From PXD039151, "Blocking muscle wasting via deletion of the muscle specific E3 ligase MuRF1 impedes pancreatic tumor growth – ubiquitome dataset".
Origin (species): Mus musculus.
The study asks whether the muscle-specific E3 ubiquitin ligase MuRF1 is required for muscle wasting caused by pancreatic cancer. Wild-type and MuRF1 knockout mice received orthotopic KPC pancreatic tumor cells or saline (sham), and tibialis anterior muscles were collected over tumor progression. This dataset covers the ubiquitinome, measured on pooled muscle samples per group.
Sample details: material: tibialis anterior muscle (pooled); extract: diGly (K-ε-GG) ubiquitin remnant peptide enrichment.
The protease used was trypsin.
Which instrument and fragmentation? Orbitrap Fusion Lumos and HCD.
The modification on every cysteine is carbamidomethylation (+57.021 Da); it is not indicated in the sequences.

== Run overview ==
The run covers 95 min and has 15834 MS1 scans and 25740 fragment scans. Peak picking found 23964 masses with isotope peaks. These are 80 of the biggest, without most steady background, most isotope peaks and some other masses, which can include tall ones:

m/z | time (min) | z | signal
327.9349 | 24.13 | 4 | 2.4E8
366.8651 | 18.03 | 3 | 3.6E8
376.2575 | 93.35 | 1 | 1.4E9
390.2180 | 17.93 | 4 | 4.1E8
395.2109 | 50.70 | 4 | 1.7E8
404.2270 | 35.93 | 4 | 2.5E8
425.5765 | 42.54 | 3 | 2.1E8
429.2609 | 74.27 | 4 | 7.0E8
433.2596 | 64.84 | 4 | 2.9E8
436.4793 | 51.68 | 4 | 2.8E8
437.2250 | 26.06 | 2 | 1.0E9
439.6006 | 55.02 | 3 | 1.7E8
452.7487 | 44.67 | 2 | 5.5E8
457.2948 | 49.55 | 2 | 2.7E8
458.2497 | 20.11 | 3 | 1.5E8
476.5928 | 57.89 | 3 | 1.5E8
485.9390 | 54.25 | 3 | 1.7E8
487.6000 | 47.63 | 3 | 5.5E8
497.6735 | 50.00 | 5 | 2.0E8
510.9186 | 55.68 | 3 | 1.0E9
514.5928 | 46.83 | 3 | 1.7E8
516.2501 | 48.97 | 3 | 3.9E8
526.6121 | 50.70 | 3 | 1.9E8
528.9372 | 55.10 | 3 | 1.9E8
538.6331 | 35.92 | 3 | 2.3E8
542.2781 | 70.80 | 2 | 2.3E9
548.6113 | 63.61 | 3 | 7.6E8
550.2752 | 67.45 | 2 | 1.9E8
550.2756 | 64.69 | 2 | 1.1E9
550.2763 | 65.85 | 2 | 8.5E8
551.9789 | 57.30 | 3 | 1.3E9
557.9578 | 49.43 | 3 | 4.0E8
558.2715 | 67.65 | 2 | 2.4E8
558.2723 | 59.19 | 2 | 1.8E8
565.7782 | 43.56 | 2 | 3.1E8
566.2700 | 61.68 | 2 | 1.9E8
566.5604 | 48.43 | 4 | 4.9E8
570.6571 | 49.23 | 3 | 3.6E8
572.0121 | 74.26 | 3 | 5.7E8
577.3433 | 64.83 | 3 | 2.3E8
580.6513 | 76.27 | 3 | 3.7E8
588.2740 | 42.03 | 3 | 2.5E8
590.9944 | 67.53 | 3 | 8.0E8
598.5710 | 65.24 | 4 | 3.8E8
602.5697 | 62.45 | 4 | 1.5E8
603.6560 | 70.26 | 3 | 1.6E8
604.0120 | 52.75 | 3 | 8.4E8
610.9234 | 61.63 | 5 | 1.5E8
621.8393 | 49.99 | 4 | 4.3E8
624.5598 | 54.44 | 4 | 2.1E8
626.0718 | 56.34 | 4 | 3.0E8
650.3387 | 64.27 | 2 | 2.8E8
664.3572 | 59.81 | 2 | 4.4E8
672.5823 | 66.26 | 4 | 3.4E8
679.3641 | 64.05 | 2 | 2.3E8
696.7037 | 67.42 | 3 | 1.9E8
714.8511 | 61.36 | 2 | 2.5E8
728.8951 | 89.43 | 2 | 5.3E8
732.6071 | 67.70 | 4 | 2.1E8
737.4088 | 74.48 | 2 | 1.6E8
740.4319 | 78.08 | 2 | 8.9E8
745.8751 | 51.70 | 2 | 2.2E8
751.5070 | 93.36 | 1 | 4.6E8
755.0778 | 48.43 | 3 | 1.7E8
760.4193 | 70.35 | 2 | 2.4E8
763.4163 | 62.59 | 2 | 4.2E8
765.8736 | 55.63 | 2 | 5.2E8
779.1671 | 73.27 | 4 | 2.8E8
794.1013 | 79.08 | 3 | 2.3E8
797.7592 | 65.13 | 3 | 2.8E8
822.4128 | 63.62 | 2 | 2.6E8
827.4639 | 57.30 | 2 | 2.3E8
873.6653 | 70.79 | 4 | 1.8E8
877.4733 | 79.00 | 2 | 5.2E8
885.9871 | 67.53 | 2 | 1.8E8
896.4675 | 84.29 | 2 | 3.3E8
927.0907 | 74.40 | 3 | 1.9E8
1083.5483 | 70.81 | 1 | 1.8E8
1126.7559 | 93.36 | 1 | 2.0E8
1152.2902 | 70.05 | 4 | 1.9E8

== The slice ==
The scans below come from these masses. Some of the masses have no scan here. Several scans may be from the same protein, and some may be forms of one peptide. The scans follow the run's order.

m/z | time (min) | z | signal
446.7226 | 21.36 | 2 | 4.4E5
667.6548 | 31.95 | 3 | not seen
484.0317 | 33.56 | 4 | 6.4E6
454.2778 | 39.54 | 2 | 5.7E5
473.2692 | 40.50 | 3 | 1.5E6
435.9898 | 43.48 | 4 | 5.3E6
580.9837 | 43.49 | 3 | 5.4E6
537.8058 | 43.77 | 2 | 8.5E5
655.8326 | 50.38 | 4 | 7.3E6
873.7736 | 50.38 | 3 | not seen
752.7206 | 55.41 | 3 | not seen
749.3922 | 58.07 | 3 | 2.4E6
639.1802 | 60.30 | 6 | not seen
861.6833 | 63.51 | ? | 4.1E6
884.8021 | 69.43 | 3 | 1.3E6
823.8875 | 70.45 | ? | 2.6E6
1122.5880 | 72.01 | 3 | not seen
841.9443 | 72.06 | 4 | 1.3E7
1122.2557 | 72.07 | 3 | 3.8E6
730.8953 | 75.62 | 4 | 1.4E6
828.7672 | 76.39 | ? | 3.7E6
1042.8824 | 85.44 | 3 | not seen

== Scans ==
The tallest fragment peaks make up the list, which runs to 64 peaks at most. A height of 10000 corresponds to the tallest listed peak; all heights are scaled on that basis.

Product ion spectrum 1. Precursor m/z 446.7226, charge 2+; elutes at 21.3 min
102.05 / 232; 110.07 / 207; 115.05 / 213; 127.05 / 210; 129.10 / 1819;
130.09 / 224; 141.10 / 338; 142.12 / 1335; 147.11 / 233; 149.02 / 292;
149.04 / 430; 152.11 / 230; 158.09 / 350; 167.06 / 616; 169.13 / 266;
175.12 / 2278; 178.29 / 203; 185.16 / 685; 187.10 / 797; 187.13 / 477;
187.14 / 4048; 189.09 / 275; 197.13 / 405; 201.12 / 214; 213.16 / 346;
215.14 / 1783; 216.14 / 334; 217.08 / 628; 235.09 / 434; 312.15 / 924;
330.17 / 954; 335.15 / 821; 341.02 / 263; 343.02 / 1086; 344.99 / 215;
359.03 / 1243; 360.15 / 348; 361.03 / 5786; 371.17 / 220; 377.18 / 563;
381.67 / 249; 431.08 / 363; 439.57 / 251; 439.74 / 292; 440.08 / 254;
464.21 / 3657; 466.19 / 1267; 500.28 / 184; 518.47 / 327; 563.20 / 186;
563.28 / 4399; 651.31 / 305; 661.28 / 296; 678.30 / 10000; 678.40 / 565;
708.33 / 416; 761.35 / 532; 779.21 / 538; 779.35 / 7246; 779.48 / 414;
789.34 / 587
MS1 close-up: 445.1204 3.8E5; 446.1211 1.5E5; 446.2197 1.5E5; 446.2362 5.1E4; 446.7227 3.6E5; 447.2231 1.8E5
Identified fragments: 158.09 y1-NH3, 175.12 y1, 187.14 a2, 189.09 int. TD-CO, 197.13 b2-H2O, 215.14 b2, 217.08 int. TD, 312.15 b3-H2O, 330.17 b3, 360.15 y3-NH3, 377.18 y3, 464.21 y4, 563.28 y5, 678.30 y6, 761.35 y7-H2O, 779.35 y7
Best hit: ITDVSSDR (99%)

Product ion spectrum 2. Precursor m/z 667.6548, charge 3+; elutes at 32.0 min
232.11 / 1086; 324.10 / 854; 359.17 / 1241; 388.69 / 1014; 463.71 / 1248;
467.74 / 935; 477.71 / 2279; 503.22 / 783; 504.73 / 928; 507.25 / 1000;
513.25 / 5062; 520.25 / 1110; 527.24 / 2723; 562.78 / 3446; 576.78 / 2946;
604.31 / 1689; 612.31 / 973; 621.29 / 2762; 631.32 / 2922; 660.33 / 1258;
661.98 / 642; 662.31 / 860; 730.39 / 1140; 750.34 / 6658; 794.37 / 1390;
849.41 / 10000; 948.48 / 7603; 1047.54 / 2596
Identified fragments: 324.10 int. YC, 359.17 b3, 388.69 b7-H2O++, 477.71 b8++, 503.22 b5, 507.25 y5, 527.24 b9++, 576.78 b10++, 621.29 y6, 631.32 b6, 661.98 prec-NH3+++, 662.31 prec-NH3+++ isotope, 750.34 y7, 794.37 b7, 849.41 y8, 948.48 y9, 1047.54 y10
Best hit: RSDSGKYCVVVENSTGSR (99%)

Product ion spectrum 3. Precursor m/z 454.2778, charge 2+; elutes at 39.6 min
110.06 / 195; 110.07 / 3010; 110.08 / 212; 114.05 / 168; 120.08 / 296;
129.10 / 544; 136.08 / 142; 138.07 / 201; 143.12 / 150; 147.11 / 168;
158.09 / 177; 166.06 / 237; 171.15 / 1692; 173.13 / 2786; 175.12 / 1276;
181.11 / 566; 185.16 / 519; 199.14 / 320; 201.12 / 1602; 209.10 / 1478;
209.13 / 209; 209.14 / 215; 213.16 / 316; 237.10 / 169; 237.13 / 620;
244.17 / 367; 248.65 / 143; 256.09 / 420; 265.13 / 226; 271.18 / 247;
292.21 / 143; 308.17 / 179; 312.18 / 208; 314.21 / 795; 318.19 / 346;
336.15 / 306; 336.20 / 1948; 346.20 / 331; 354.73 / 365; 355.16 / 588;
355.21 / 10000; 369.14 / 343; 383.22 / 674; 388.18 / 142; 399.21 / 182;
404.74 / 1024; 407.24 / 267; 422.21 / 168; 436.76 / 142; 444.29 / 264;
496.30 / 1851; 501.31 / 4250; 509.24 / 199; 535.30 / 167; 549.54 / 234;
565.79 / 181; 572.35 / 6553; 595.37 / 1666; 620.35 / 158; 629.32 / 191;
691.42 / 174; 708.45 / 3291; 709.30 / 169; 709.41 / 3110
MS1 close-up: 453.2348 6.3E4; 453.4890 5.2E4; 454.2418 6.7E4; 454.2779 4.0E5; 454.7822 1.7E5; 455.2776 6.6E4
Identified fragments: 110.07 imm. H, 158.09 y1-NH3, 171.15 a2, 175.12 y1, 181.11 int. HA-CO, 185.16 int. VI-CO, 199.14 b2, 209.10 int. HA, 213.16 int. VI, 237.13 int. VH, 271.18 y2-NH3, 308.17 int. VHA, 318.19 b3-H2O, 336.20 b3, 355.21 y7++, 404.74 y8++, 407.24 b4, 444.29 y4, 501.31 y5, 572.35 y6, 620.35 b7, 709.41 y7
Best hit: VVHAGGVIR (99%)

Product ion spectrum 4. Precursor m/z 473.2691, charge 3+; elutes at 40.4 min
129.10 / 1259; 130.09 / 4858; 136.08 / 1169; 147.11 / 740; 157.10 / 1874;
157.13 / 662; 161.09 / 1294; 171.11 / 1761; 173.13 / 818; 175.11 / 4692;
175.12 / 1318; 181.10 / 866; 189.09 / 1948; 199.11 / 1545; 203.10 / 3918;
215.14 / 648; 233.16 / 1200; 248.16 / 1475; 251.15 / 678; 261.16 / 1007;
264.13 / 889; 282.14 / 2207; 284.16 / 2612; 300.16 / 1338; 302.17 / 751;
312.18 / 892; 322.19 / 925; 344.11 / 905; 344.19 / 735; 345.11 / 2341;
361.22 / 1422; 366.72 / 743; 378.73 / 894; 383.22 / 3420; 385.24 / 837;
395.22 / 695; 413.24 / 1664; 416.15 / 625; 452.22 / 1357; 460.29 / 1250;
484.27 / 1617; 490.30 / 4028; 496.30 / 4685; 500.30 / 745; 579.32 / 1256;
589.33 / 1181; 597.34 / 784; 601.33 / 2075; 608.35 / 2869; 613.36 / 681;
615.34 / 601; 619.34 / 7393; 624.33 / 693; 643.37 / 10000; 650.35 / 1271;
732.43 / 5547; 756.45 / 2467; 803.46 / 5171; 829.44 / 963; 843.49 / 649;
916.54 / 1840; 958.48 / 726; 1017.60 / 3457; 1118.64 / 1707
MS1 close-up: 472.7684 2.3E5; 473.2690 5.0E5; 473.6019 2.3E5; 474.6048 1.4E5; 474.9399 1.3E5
Identified fragments: 129.10 y1-H2O, 130.09 y1-NH3, 147.11 y1, 171.11 int. TP-CO, 175.11 a2, 181.10 int. TP-H2O, 199.11 int. TP, 203.10 b2, 215.14 int. TL, 248.16 y2, 282.14 b3-H2O, 300.16 b3, 344.19 int. K(+114.04)T, 366.72 y5++, 413.24 int. PTTL, 484.27 int. PTTLA, 490.30 y3, 500.30 y8-H2O++, 601.33 y4-H2O, 608.35 y10++, 615.34 b6, 619.34 y4, 650.35 y11-NH3++, 732.43 y5, 803.46 y6, 916.54 y7, 1017.60 y8, 1118.64 y9
Best hit: TTPTTLALEK(+114.04)TK (99%)

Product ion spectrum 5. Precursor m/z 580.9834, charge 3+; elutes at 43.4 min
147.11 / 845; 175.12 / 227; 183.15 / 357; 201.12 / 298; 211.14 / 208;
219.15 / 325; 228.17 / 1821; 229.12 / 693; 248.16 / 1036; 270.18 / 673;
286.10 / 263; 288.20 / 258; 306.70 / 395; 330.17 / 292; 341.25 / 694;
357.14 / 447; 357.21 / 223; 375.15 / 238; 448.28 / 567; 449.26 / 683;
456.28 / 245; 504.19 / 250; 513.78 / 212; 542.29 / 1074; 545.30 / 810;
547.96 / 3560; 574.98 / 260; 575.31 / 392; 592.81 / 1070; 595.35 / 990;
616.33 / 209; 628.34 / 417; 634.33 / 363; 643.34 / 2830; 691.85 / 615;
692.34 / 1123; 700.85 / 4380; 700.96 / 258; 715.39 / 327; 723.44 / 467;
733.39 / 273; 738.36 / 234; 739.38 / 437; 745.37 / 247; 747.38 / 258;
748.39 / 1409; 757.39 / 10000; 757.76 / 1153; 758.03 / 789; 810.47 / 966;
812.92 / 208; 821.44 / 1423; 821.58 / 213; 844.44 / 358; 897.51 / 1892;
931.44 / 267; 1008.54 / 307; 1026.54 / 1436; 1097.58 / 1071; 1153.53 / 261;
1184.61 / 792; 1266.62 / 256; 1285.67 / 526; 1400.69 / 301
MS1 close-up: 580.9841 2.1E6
Identified fragments: 147.11 y1, 201.12 int. SL, 211.14 b2-NH3, 228.17 b2, 229.12 int. ID, 248.16 y2, 330.17 int. IDT, 341.25 b3, 357.21 int. KID, 375.15 int. DTSA, 448.28 y4, 449.26 y8++, 456.28 b4, 513.78 y9++, 547.96 y15+++, 574.98 prec-H2O+++, 575.31 prec-NH3+++, 592.81 y11++, 595.35 y5, 634.33 y12-H2O++, 643.34 y12++, 691.85 y13-H2O++, 692.34 y13-NH3++, 700.85 y13++, 715.39 b7, 723.44 y6, 748.39 y14-H2O++, 757.39 y14++, 810.47 y7, 812.92 y15-NH3++, 821.44 y15++, 844.44 b8, 897.51 y8, 1008.54 y9-H2O, 1026.54 y9, 1097.58 y10, 1184.61 y11, 1285.67 y12, 1400.69 y13
Best hit: VKIDTSAESSKFSLTK (99%)

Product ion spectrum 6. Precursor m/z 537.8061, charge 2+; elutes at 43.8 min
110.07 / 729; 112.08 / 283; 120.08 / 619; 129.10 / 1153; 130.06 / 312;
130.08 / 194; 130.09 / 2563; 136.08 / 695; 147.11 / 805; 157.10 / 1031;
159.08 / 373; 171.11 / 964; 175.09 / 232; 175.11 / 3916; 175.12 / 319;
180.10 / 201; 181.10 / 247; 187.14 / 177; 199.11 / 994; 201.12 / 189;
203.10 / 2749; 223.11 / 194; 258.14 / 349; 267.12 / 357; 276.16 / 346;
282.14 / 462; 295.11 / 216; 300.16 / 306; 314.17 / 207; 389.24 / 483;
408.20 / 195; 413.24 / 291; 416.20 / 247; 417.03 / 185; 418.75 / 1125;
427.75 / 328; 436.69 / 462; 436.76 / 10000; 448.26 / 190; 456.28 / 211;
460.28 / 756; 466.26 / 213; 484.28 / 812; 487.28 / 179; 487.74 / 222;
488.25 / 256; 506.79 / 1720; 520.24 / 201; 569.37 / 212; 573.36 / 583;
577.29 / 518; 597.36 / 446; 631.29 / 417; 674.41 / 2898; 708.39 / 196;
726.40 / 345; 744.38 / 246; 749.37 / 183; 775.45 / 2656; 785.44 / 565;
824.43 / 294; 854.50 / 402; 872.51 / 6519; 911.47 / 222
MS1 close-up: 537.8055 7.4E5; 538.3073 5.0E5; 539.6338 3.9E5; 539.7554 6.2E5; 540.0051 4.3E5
Relative to scan 4, this peptide measures about 343.19 Da lighter. Shared peaks include that scan's b2, b3 and y1. Moved by the same mass: that scan's y4 to 276.16 (y2 here), y5 to 389.24 (y3 here), y6 to 460.28 (y4 here), y7 to 573.36 (y5 here), y8 to 674.41 (y6 here).
Identified fragments: 129.10 y1-H2O, 130.09 y1-NH3, 147.11 y1, 171.11 int. TP-CO, 175.11 a2, 181.10 int. TP-H2O, 199.11 int. TP, 203.10 b2, 258.14 y2-H2O, 276.16 y2, 282.14 b3-H2O, 300.16 b3, 314.17 int. ALE, 389.24 y3, 413.24 int. PTTL, 427.75 y8-H2O++, 436.76 y8++, 460.28 y4, 484.28 int. PTTLA, 487.28 y9++, 573.36 y5, 597.36 int. PTTLAL, 674.41 y6, 775.45 y7, 854.50 y8-H2O, 872.51 y8
Best hit: TTPTTLALEK (99%)

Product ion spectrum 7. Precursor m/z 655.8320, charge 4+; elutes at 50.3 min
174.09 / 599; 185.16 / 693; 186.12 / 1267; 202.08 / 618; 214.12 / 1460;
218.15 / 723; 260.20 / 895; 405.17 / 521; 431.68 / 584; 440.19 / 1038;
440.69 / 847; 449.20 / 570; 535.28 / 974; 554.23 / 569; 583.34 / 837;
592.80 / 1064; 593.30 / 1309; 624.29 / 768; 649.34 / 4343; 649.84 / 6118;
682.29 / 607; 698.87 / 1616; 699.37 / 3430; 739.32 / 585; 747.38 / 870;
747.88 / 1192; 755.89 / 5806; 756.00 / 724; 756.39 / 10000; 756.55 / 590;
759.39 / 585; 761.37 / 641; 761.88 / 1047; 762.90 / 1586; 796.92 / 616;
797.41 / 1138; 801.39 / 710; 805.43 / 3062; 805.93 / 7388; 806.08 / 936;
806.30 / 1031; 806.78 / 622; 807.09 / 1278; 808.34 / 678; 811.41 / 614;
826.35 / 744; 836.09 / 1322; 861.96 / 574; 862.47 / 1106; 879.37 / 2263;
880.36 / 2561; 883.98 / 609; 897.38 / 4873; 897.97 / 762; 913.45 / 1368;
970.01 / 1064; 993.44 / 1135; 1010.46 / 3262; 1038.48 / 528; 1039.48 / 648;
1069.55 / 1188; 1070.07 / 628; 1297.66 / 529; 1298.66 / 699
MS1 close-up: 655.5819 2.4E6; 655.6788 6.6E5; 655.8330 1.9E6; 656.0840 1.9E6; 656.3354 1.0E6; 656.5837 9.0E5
Identified fragments: 174.09 a2, 186.12 int. VN-CO, 202.08 b2, 214.12 int. VN, 260.20 y2, 405.17 b9-NH3++, 440.19 b10-H2O++, 440.69 b10-NH3++, 449.20 b10++, 535.28 y9++, 554.23 b6, 592.80 y10++, 593.30 y10++ isotope, 649.34 y11++, 649.84 y11++ isotope, 682.29 b7, 698.87 y12++, 699.37 y12++ isotope, 739.32 b8, 747.38 y13-NH3++, 747.88 y13-NH3++ isotope, 755.89 y13++, 756.39 y13++ isotope, 759.39 y6, 796.92 y14-NH3++, 797.41 y14-NH3++ isotope, 805.43 y14++, 805.93 y14++ isotope, 808.34 b9-H2O, 826.35 b9, 861.96 y15++, 862.47 y15++ isotope, 879.37 b10-H2O, 880.36 b10-NH3, 897.38 b10, 913.45 y8, 993.44 b11-NH3, 1010.46 b11, 1069.55 y9, 1297.66 y11, 1298.66 y11 isotope
Best hit: NSSGHAQGSAIVNVLDRPGPCQNLK via the M+1 peak (75%); alternatively NSSGHAQGSAIVN(+0.98)VLDRPGPCQNLK (15%)
A deamidated peptide is hard to tell from a heavier isotope of the unmodified one.

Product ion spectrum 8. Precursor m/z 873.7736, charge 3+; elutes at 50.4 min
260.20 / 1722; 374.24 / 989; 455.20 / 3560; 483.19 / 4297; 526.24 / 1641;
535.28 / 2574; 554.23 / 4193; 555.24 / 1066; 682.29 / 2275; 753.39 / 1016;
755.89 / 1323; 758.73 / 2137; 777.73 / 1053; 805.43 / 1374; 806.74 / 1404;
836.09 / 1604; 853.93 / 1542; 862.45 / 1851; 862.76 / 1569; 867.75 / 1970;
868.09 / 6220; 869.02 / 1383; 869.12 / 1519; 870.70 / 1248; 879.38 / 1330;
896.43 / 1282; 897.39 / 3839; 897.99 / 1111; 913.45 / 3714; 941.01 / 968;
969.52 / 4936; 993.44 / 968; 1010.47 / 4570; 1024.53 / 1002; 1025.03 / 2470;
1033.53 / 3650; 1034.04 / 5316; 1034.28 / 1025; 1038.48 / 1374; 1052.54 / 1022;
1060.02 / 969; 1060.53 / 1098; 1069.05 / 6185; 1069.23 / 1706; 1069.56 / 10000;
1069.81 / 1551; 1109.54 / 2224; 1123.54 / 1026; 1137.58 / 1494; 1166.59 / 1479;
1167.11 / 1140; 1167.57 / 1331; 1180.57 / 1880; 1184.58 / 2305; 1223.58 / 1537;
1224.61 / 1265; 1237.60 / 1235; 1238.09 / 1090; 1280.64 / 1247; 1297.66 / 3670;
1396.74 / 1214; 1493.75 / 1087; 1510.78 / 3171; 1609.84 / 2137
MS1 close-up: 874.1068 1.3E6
Identified fragments: 260.20 y2, 374.24 y3, 455.20 a5, 483.19 b5, 526.24 a6, 535.28 y9++, 554.23 b6, 682.29 b7, 755.89 y13++, 805.43 y14++, 853.93 b17++, 868.09 prec-NH3+++, 879.38 b10-H2O, 896.43 y8-NH3, 897.39 b10, 913.45 y8, 941.01 y17++, 969.52 y18++, 993.44 b11-NH3, 1010.47 b11, 1024.53 y19-H2O++, 1025.03 y19-NH3++, 1033.53 y19++, 1034.04 y19++ isotope, 1052.54 y9-NH3, 1060.53 y20-NH3++, 1069.05 y20++, 1069.56 y9, 1109.54 b12, 1123.54 b22++, 1137.58 y21++, 1166.59 y10-H2O, 1167.57 y10-NH3, 1180.57 b23++, 1184.58 y10, 1223.58 b13, 1280.64 y11-NH3, 1297.66 y11, 1396.74 y12, 1493.75 y13-NH3, 1510.78 y13, 1609.84 y14
Best hit: NSSGHAQGSAIVNVLDRPGPCQNLK (99%)

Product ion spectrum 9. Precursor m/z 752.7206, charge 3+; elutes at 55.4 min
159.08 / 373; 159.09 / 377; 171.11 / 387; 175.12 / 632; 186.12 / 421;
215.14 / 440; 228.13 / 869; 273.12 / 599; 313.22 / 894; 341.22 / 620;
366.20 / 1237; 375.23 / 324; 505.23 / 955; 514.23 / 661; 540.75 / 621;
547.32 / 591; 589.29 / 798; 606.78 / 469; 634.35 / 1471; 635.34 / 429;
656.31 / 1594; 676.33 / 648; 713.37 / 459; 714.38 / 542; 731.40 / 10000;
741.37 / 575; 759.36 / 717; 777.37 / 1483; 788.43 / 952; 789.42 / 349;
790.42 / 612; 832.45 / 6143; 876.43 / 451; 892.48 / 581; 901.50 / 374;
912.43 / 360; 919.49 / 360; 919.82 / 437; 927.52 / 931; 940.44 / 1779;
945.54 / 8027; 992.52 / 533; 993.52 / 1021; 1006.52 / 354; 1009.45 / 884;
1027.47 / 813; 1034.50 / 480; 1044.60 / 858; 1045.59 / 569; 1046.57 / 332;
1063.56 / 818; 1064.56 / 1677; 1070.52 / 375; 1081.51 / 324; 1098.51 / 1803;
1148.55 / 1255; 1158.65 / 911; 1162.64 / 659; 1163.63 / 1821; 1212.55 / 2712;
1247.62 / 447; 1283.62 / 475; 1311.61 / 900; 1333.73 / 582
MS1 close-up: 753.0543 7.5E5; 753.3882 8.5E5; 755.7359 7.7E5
Identified fragments: 159.08 int. SA, 159.09 imm. W, 175.12 y1, 273.12 int. SAN, 366.20 y7++, 375.23 y3, 505.23 b8-H2O++, 514.23 b8++, 540.75 b9-H2O++, 547.32 y5, 589.29 b4, 606.78 b10++, 634.35 y6, 656.31 b11++, 676.33 b5, 713.37 b6-CH4SO, 714.38 y7-NH3, 731.40 y7, 759.36 b6-H2O, 777.37 b6, 832.45 y8, 876.43 b7-CH4SO, 927.52 y9-H2O, 940.44 b7, 945.54 y9, 1009.45 b8-H2O, 1027.47 b8, 1034.50 b9-CH4SO, 1044.60 y10, 1098.51 b9, 1148.55 b10-CH4SO, 1158.65 y11, 1212.55 b10, 1247.62 b11-CH4SO, 1283.62 a11, 1311.61 b11
Best hit: RM(+15.99)VWSTYSANVLTPSATVTR (99%)

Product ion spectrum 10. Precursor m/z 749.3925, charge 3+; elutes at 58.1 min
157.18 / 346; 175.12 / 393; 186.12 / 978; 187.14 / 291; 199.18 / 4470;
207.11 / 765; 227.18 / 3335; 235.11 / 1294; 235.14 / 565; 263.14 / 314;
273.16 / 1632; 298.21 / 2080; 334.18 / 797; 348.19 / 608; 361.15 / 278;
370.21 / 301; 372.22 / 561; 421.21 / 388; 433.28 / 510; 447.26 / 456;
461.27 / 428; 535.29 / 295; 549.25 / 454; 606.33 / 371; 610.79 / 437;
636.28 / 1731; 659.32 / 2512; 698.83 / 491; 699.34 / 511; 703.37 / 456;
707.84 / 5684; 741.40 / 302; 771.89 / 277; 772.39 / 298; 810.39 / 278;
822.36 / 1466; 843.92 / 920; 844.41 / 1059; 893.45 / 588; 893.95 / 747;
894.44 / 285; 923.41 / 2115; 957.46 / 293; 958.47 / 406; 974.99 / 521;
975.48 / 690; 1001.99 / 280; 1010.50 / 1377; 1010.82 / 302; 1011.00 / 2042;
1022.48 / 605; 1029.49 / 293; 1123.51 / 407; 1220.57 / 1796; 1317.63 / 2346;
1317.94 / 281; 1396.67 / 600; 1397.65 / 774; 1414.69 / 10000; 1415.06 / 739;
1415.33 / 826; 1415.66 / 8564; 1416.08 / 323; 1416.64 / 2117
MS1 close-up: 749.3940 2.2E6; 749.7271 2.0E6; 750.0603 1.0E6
Identified fragments: 175.12 y1, 186.12 int. GK, 199.18 a2, 207.11 int. AY-CO, 227.18 b2, 235.11 int. AY, 263.14 int. YV, 273.16 int. SGK, 298.21 b3, 334.18 int. AYV, 348.19 int. IAY, 370.21 int. SGKP, 372.22 int. VSGK, 421.21 int. AYVS, 433.28 a4, 447.26 int. IAYV, 461.27 b4, 549.25 y4, 610.79 y10++, 636.28 y5, 659.32 y11++, 698.83 y12-H2O++, 699.34 y12-NH3++, 707.84 y12++, 771.89 y13++, 772.39 y13++ isotope, 822.36 y6, 843.92 y15++, 893.45 y16++, 893.95 y16++ isotope, 923.41 y7, 974.99 y17++, 975.48 y17++ isotope, 1001.99 y18-NH3++, 1010.50 y18++, 1011.00 y18++ isotope, 1022.48 y8, 1123.51 y9, 1220.57 y10, 1317.63 y11, 1396.67 y12-H2O, 1397.65 y12-NH3, 1414.69 y12
Best hit: IIAYVSGKPPPTVTWSMNER (99%)

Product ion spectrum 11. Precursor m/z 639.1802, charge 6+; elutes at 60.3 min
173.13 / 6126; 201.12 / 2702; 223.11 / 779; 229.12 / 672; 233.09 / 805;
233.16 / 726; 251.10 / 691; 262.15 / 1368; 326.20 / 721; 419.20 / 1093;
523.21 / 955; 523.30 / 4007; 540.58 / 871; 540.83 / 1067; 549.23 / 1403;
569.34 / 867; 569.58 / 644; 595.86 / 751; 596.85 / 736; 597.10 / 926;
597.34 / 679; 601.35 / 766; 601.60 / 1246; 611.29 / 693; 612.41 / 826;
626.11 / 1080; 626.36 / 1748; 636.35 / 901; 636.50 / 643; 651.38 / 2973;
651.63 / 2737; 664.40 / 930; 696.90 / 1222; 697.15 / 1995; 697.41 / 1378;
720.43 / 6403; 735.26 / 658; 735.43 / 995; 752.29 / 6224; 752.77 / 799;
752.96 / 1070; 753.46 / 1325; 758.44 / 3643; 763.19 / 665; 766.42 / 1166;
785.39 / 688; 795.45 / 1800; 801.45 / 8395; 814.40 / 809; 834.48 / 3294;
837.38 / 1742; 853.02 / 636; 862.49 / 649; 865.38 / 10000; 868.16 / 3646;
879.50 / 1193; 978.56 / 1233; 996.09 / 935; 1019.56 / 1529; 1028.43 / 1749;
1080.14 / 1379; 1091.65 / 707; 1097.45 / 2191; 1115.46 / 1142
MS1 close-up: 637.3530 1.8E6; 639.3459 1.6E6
Identified fragments: 173.13 int. SL-CO, 201.12 int. SL, 223.11 int. YS-CO, 229.12 int. VE, 233.09 int. YS-H2O, 251.10 int. YS, 262.15 y5++, 326.20 y6++, 523.30 y5, 549.23 b11-H2O++, 595.86 y11++, 636.35 prec-NH3^6, 651.38 y6, 664.40 y19+++, 720.43 y21+++, 735.26 b8-NH3, 752.29 b8, 752.96 y14++, 753.46 y14++ isotope, 758.44 y22+++, 766.42 y7, 801.45 y23+++, 834.48 y24+++, 837.38 a9, 853.02 y16++, 865.38 b9, 868.16 y25+++, 879.50 y8, 978.56 y9, 996.09 y19++, 1028.43 b10, 1080.14 y21++, 1091.65 y10, 1097.45 b11-H2O, 1115.46 b11
Best hit: NAAHEDGGIYSLTVENPAGTKTVSVKVLVLDKPGPPR (99%)

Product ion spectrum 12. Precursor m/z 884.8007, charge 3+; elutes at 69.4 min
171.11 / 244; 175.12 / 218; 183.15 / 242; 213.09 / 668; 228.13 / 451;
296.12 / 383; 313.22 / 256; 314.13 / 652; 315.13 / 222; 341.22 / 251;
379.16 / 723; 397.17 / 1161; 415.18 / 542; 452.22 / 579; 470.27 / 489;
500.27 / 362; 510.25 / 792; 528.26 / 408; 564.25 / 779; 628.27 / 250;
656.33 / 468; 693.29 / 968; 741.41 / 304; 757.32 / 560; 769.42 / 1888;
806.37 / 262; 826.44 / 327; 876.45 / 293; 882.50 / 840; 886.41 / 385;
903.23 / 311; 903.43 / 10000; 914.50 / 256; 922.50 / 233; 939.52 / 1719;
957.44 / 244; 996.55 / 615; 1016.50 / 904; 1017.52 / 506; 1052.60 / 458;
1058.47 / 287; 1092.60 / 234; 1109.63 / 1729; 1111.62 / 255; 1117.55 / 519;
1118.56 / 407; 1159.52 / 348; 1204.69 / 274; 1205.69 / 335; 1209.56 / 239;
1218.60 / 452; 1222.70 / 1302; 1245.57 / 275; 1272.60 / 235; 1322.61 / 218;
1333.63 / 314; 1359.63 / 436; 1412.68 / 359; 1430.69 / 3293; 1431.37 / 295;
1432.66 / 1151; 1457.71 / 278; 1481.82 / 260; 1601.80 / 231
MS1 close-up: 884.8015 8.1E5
Identified fragments: 171.11 int. IG, 213.09 int. PD, 228.13 int. NI, 296.12 int. PDT-H2O, 314.13 int. PDT, 341.22 int. NII, 415.18 int. PDTT, 452.22 y7++, 470.27 b8++, 528.26 int. PDTTI, 564.25 y4, 628.27 int. PIECQ, 656.33 b5, 693.29 y5, 757.32 int. PIECQE, 769.42 b6, 806.37 y6, 882.50 b7, 886.41 y7-NH3, 903.43 y7, 922.50 b8-NH3, 939.52 b8, 1016.50 y8, 1052.60 b9, 1092.60 b10-NH3, 1109.63 b10, 1117.55 y9, 1204.69 b11-H2O, 1205.69 b11-NH3, 1218.60 y10, 1222.70 b11, 1333.63 y11, 1412.68 y12-H2O, 1430.69 y12
Best hit: VK(+114.04)AENIIGLGLPDTTIPIECQEK (99%)

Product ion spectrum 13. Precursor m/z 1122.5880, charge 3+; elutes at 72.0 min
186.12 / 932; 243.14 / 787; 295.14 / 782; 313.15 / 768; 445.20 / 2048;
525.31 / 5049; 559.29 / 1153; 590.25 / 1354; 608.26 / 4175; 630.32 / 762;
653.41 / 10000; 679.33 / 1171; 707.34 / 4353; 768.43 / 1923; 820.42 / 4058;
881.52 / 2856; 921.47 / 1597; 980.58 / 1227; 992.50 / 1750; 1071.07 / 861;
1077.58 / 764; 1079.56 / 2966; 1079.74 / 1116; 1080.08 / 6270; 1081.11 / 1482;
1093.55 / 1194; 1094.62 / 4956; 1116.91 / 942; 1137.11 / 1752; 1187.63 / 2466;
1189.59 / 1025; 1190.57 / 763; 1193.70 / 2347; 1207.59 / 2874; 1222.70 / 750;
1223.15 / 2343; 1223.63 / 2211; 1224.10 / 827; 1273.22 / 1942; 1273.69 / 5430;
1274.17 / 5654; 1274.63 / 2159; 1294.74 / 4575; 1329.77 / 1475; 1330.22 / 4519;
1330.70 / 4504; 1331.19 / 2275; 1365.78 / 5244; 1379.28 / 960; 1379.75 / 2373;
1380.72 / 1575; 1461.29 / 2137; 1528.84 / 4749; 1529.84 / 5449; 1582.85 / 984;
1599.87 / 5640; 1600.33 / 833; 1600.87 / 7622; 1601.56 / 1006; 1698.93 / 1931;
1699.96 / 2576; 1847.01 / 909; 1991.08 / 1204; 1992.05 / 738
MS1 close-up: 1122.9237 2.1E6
Identified fragments: no assignments
Best hit: unassigned

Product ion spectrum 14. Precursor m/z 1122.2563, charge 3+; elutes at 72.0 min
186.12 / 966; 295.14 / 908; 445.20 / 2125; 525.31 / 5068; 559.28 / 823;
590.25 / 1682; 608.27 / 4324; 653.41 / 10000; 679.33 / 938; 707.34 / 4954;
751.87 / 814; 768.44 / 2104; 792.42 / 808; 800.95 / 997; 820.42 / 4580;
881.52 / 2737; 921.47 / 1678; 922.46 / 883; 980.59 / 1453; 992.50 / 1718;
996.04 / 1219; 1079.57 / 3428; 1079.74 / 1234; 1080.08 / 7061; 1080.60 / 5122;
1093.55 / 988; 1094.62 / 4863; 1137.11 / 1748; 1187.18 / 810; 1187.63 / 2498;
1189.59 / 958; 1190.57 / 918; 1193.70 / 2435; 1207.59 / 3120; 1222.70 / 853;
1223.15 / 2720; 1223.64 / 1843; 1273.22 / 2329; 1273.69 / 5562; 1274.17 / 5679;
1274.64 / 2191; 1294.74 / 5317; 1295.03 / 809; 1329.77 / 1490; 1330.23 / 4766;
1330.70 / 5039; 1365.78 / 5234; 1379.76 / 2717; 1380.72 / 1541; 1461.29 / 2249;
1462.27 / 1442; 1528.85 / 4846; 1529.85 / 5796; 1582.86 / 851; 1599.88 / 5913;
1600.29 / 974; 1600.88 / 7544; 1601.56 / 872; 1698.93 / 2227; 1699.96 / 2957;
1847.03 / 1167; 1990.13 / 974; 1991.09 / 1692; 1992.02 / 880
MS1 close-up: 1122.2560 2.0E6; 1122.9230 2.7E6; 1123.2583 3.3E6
Identified fragments: 186.12 y3++, 445.20 b5, 525.31 y5, 559.28 int. PAGSFV, 590.25 b6-H2O, 608.27 b6, 653.41 y6, 679.33 b14-H2O++, 707.34 b7, 768.44 y7, 792.42 a8, 820.42 b8, 881.52 y8, 921.47 b9, 980.59 y9, 992.50 b10, 1093.55 b11, 1094.62 y10, 1189.59 b12-H2O, 1190.57 b12-NH3, 1193.70 y11, 1207.59 b12, 1294.74 y12, 1365.78 y13, 1528.85 y14, 1529.85 y14 isotope, 1582.86 y15-NH3, 1599.88 y15, 1600.88 y15 isotope
Best hit: SDGGKYVITATNPAGSFVAYATVNVLDKPGPVR (99%)

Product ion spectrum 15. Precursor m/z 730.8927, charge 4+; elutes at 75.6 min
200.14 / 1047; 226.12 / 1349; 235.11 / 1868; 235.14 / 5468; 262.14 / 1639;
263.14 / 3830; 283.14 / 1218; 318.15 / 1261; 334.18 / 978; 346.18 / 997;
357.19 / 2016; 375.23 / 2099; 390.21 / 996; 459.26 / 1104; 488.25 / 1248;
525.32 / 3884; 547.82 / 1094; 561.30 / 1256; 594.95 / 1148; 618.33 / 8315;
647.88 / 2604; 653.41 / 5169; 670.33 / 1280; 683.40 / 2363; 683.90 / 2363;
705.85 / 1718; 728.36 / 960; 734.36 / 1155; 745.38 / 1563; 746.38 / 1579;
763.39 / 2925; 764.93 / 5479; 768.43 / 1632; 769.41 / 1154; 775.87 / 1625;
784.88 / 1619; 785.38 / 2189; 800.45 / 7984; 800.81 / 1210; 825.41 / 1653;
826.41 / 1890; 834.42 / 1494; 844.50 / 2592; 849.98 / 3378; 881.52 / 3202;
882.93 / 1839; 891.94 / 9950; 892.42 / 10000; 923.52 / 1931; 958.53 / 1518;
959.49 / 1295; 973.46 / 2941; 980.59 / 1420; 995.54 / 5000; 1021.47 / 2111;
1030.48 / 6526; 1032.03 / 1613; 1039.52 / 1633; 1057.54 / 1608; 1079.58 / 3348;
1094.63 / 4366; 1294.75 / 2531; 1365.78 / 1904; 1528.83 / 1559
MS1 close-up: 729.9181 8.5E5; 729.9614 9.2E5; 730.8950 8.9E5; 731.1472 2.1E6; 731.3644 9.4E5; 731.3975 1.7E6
Relative to scan 14, the neutral mass is about 444.21 Da lighter. Recurring here: that scan's y6, y7, y8, y9, y10, y12, y13 and y14. Shifted by that mass: scan 14's b7 to 263.14 (b2 here), b12 to 763.39 (b7 here).
Identified fragments: 226.12 int. PAG, 235.11 int. SF, 235.14 a2, 263.14 b2, 283.14 int. NPA, 334.18 int. SFV, 459.26 b4-H2O, 525.32 y5, 547.82 y10++, 647.88 y12++, 653.41 y6, 683.40 y13++, 683.90 y13++ isotope, 745.38 b7-H2O, 746.38 b7-NH3, 763.39 b7, 764.93 y14++, 768.43 y7, 800.45 y15++, 849.98 y16++, 881.52 y8, 923.52 y17++, 958.53 y18-NH3++, 980.59 y9, 995.54 y19++, 1057.54 b11-H2O, 1079.58 y21++, 1094.63 y10, 1294.75 y12, 1365.78 y13, 1528.83 y14
Best hit: YVITATNPAGSFVAYATVNVLDKPGPVR (99%)

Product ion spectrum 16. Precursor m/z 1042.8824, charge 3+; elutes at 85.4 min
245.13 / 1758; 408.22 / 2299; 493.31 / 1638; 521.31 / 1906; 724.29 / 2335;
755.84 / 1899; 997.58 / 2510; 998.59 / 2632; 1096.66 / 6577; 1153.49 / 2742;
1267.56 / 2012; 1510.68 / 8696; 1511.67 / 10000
Identified fragments: 245.13 int. PF, 408.22 int. PGPVG, 724.29 y6, 755.84 y13++, 997.58 b9, 998.59 b9 isotope, 1096.66 b10, 1510.68 y13
Best hit: KTIIVDVLDVPGPVGIPFLSDNLTNDSCK (60%)

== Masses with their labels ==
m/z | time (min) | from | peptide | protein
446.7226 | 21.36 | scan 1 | ITDVSSDR | Ttn
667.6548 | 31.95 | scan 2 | RSDSGKYCVVVENSTGSR | Ttn
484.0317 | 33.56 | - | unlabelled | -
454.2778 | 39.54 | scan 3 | VVHAGGVIR | Ttn
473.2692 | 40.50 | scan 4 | TTPTTLALEK(+114.04)TK | Ttn
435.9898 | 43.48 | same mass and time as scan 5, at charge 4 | VKIDTSAESSKFSLTK | Ttn
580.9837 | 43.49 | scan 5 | VKIDTSAESSKFSLTK | Ttn
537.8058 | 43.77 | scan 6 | TTPTTLALEK | Ttn
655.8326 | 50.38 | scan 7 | NSSGHAQGSAIVNVLDRPGPCQNLK via the M+1 peak (uncertain) | Ttn
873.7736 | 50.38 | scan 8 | NSSGHAQGSAIVNVLDRPGPCQNLK | Ttn
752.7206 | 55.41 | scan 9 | RM(+15.99)VWSTYSANVLTPSATVTR | Ttn
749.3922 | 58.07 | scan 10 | IIAYVSGKPPPTVTWSMNER | Ttn
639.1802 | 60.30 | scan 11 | NAAHEDGGIYSLTVENPAGTKTVSVKVLVLDKPGPPR | Ttn
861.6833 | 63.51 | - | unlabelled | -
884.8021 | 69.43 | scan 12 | VK(+114.04)AENIIGLGLPDTTIPIECQEK | Ttn
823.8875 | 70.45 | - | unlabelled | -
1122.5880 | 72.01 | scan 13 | unlabelled | -
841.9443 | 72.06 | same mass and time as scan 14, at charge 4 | SDGGKYVITATNPAGSFVAYATVNVLDKPGPVR | Ttn
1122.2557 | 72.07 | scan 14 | SDGGKYVITATNPAGSFVAYATVNVLDKPGPVR | Ttn
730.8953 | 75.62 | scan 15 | YVITATNPAGSFVAYATVNVLDKPGPVR | Ttn
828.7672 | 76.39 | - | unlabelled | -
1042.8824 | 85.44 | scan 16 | KTIIVDVLDVPGPVGIPFLSDNLTNDSCK (uncertain) | Ttn, if the peptide is right

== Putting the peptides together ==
- Scans 1, 2, 3, 4, 5, 6, 7, 8, 9, 10, 11, 12, 14 and 15: 13 peptides of Titin (Ttn, A2ASS6). These scans cover residues 18324-18352, 18658-18669, 18672-18689, 19067-19103, 19271-19293, 19774-19798, 20039-20054, 20058-20090, 20094-20101 and 20129-20148 of its 35213 residues. Scan 16 may belong here too.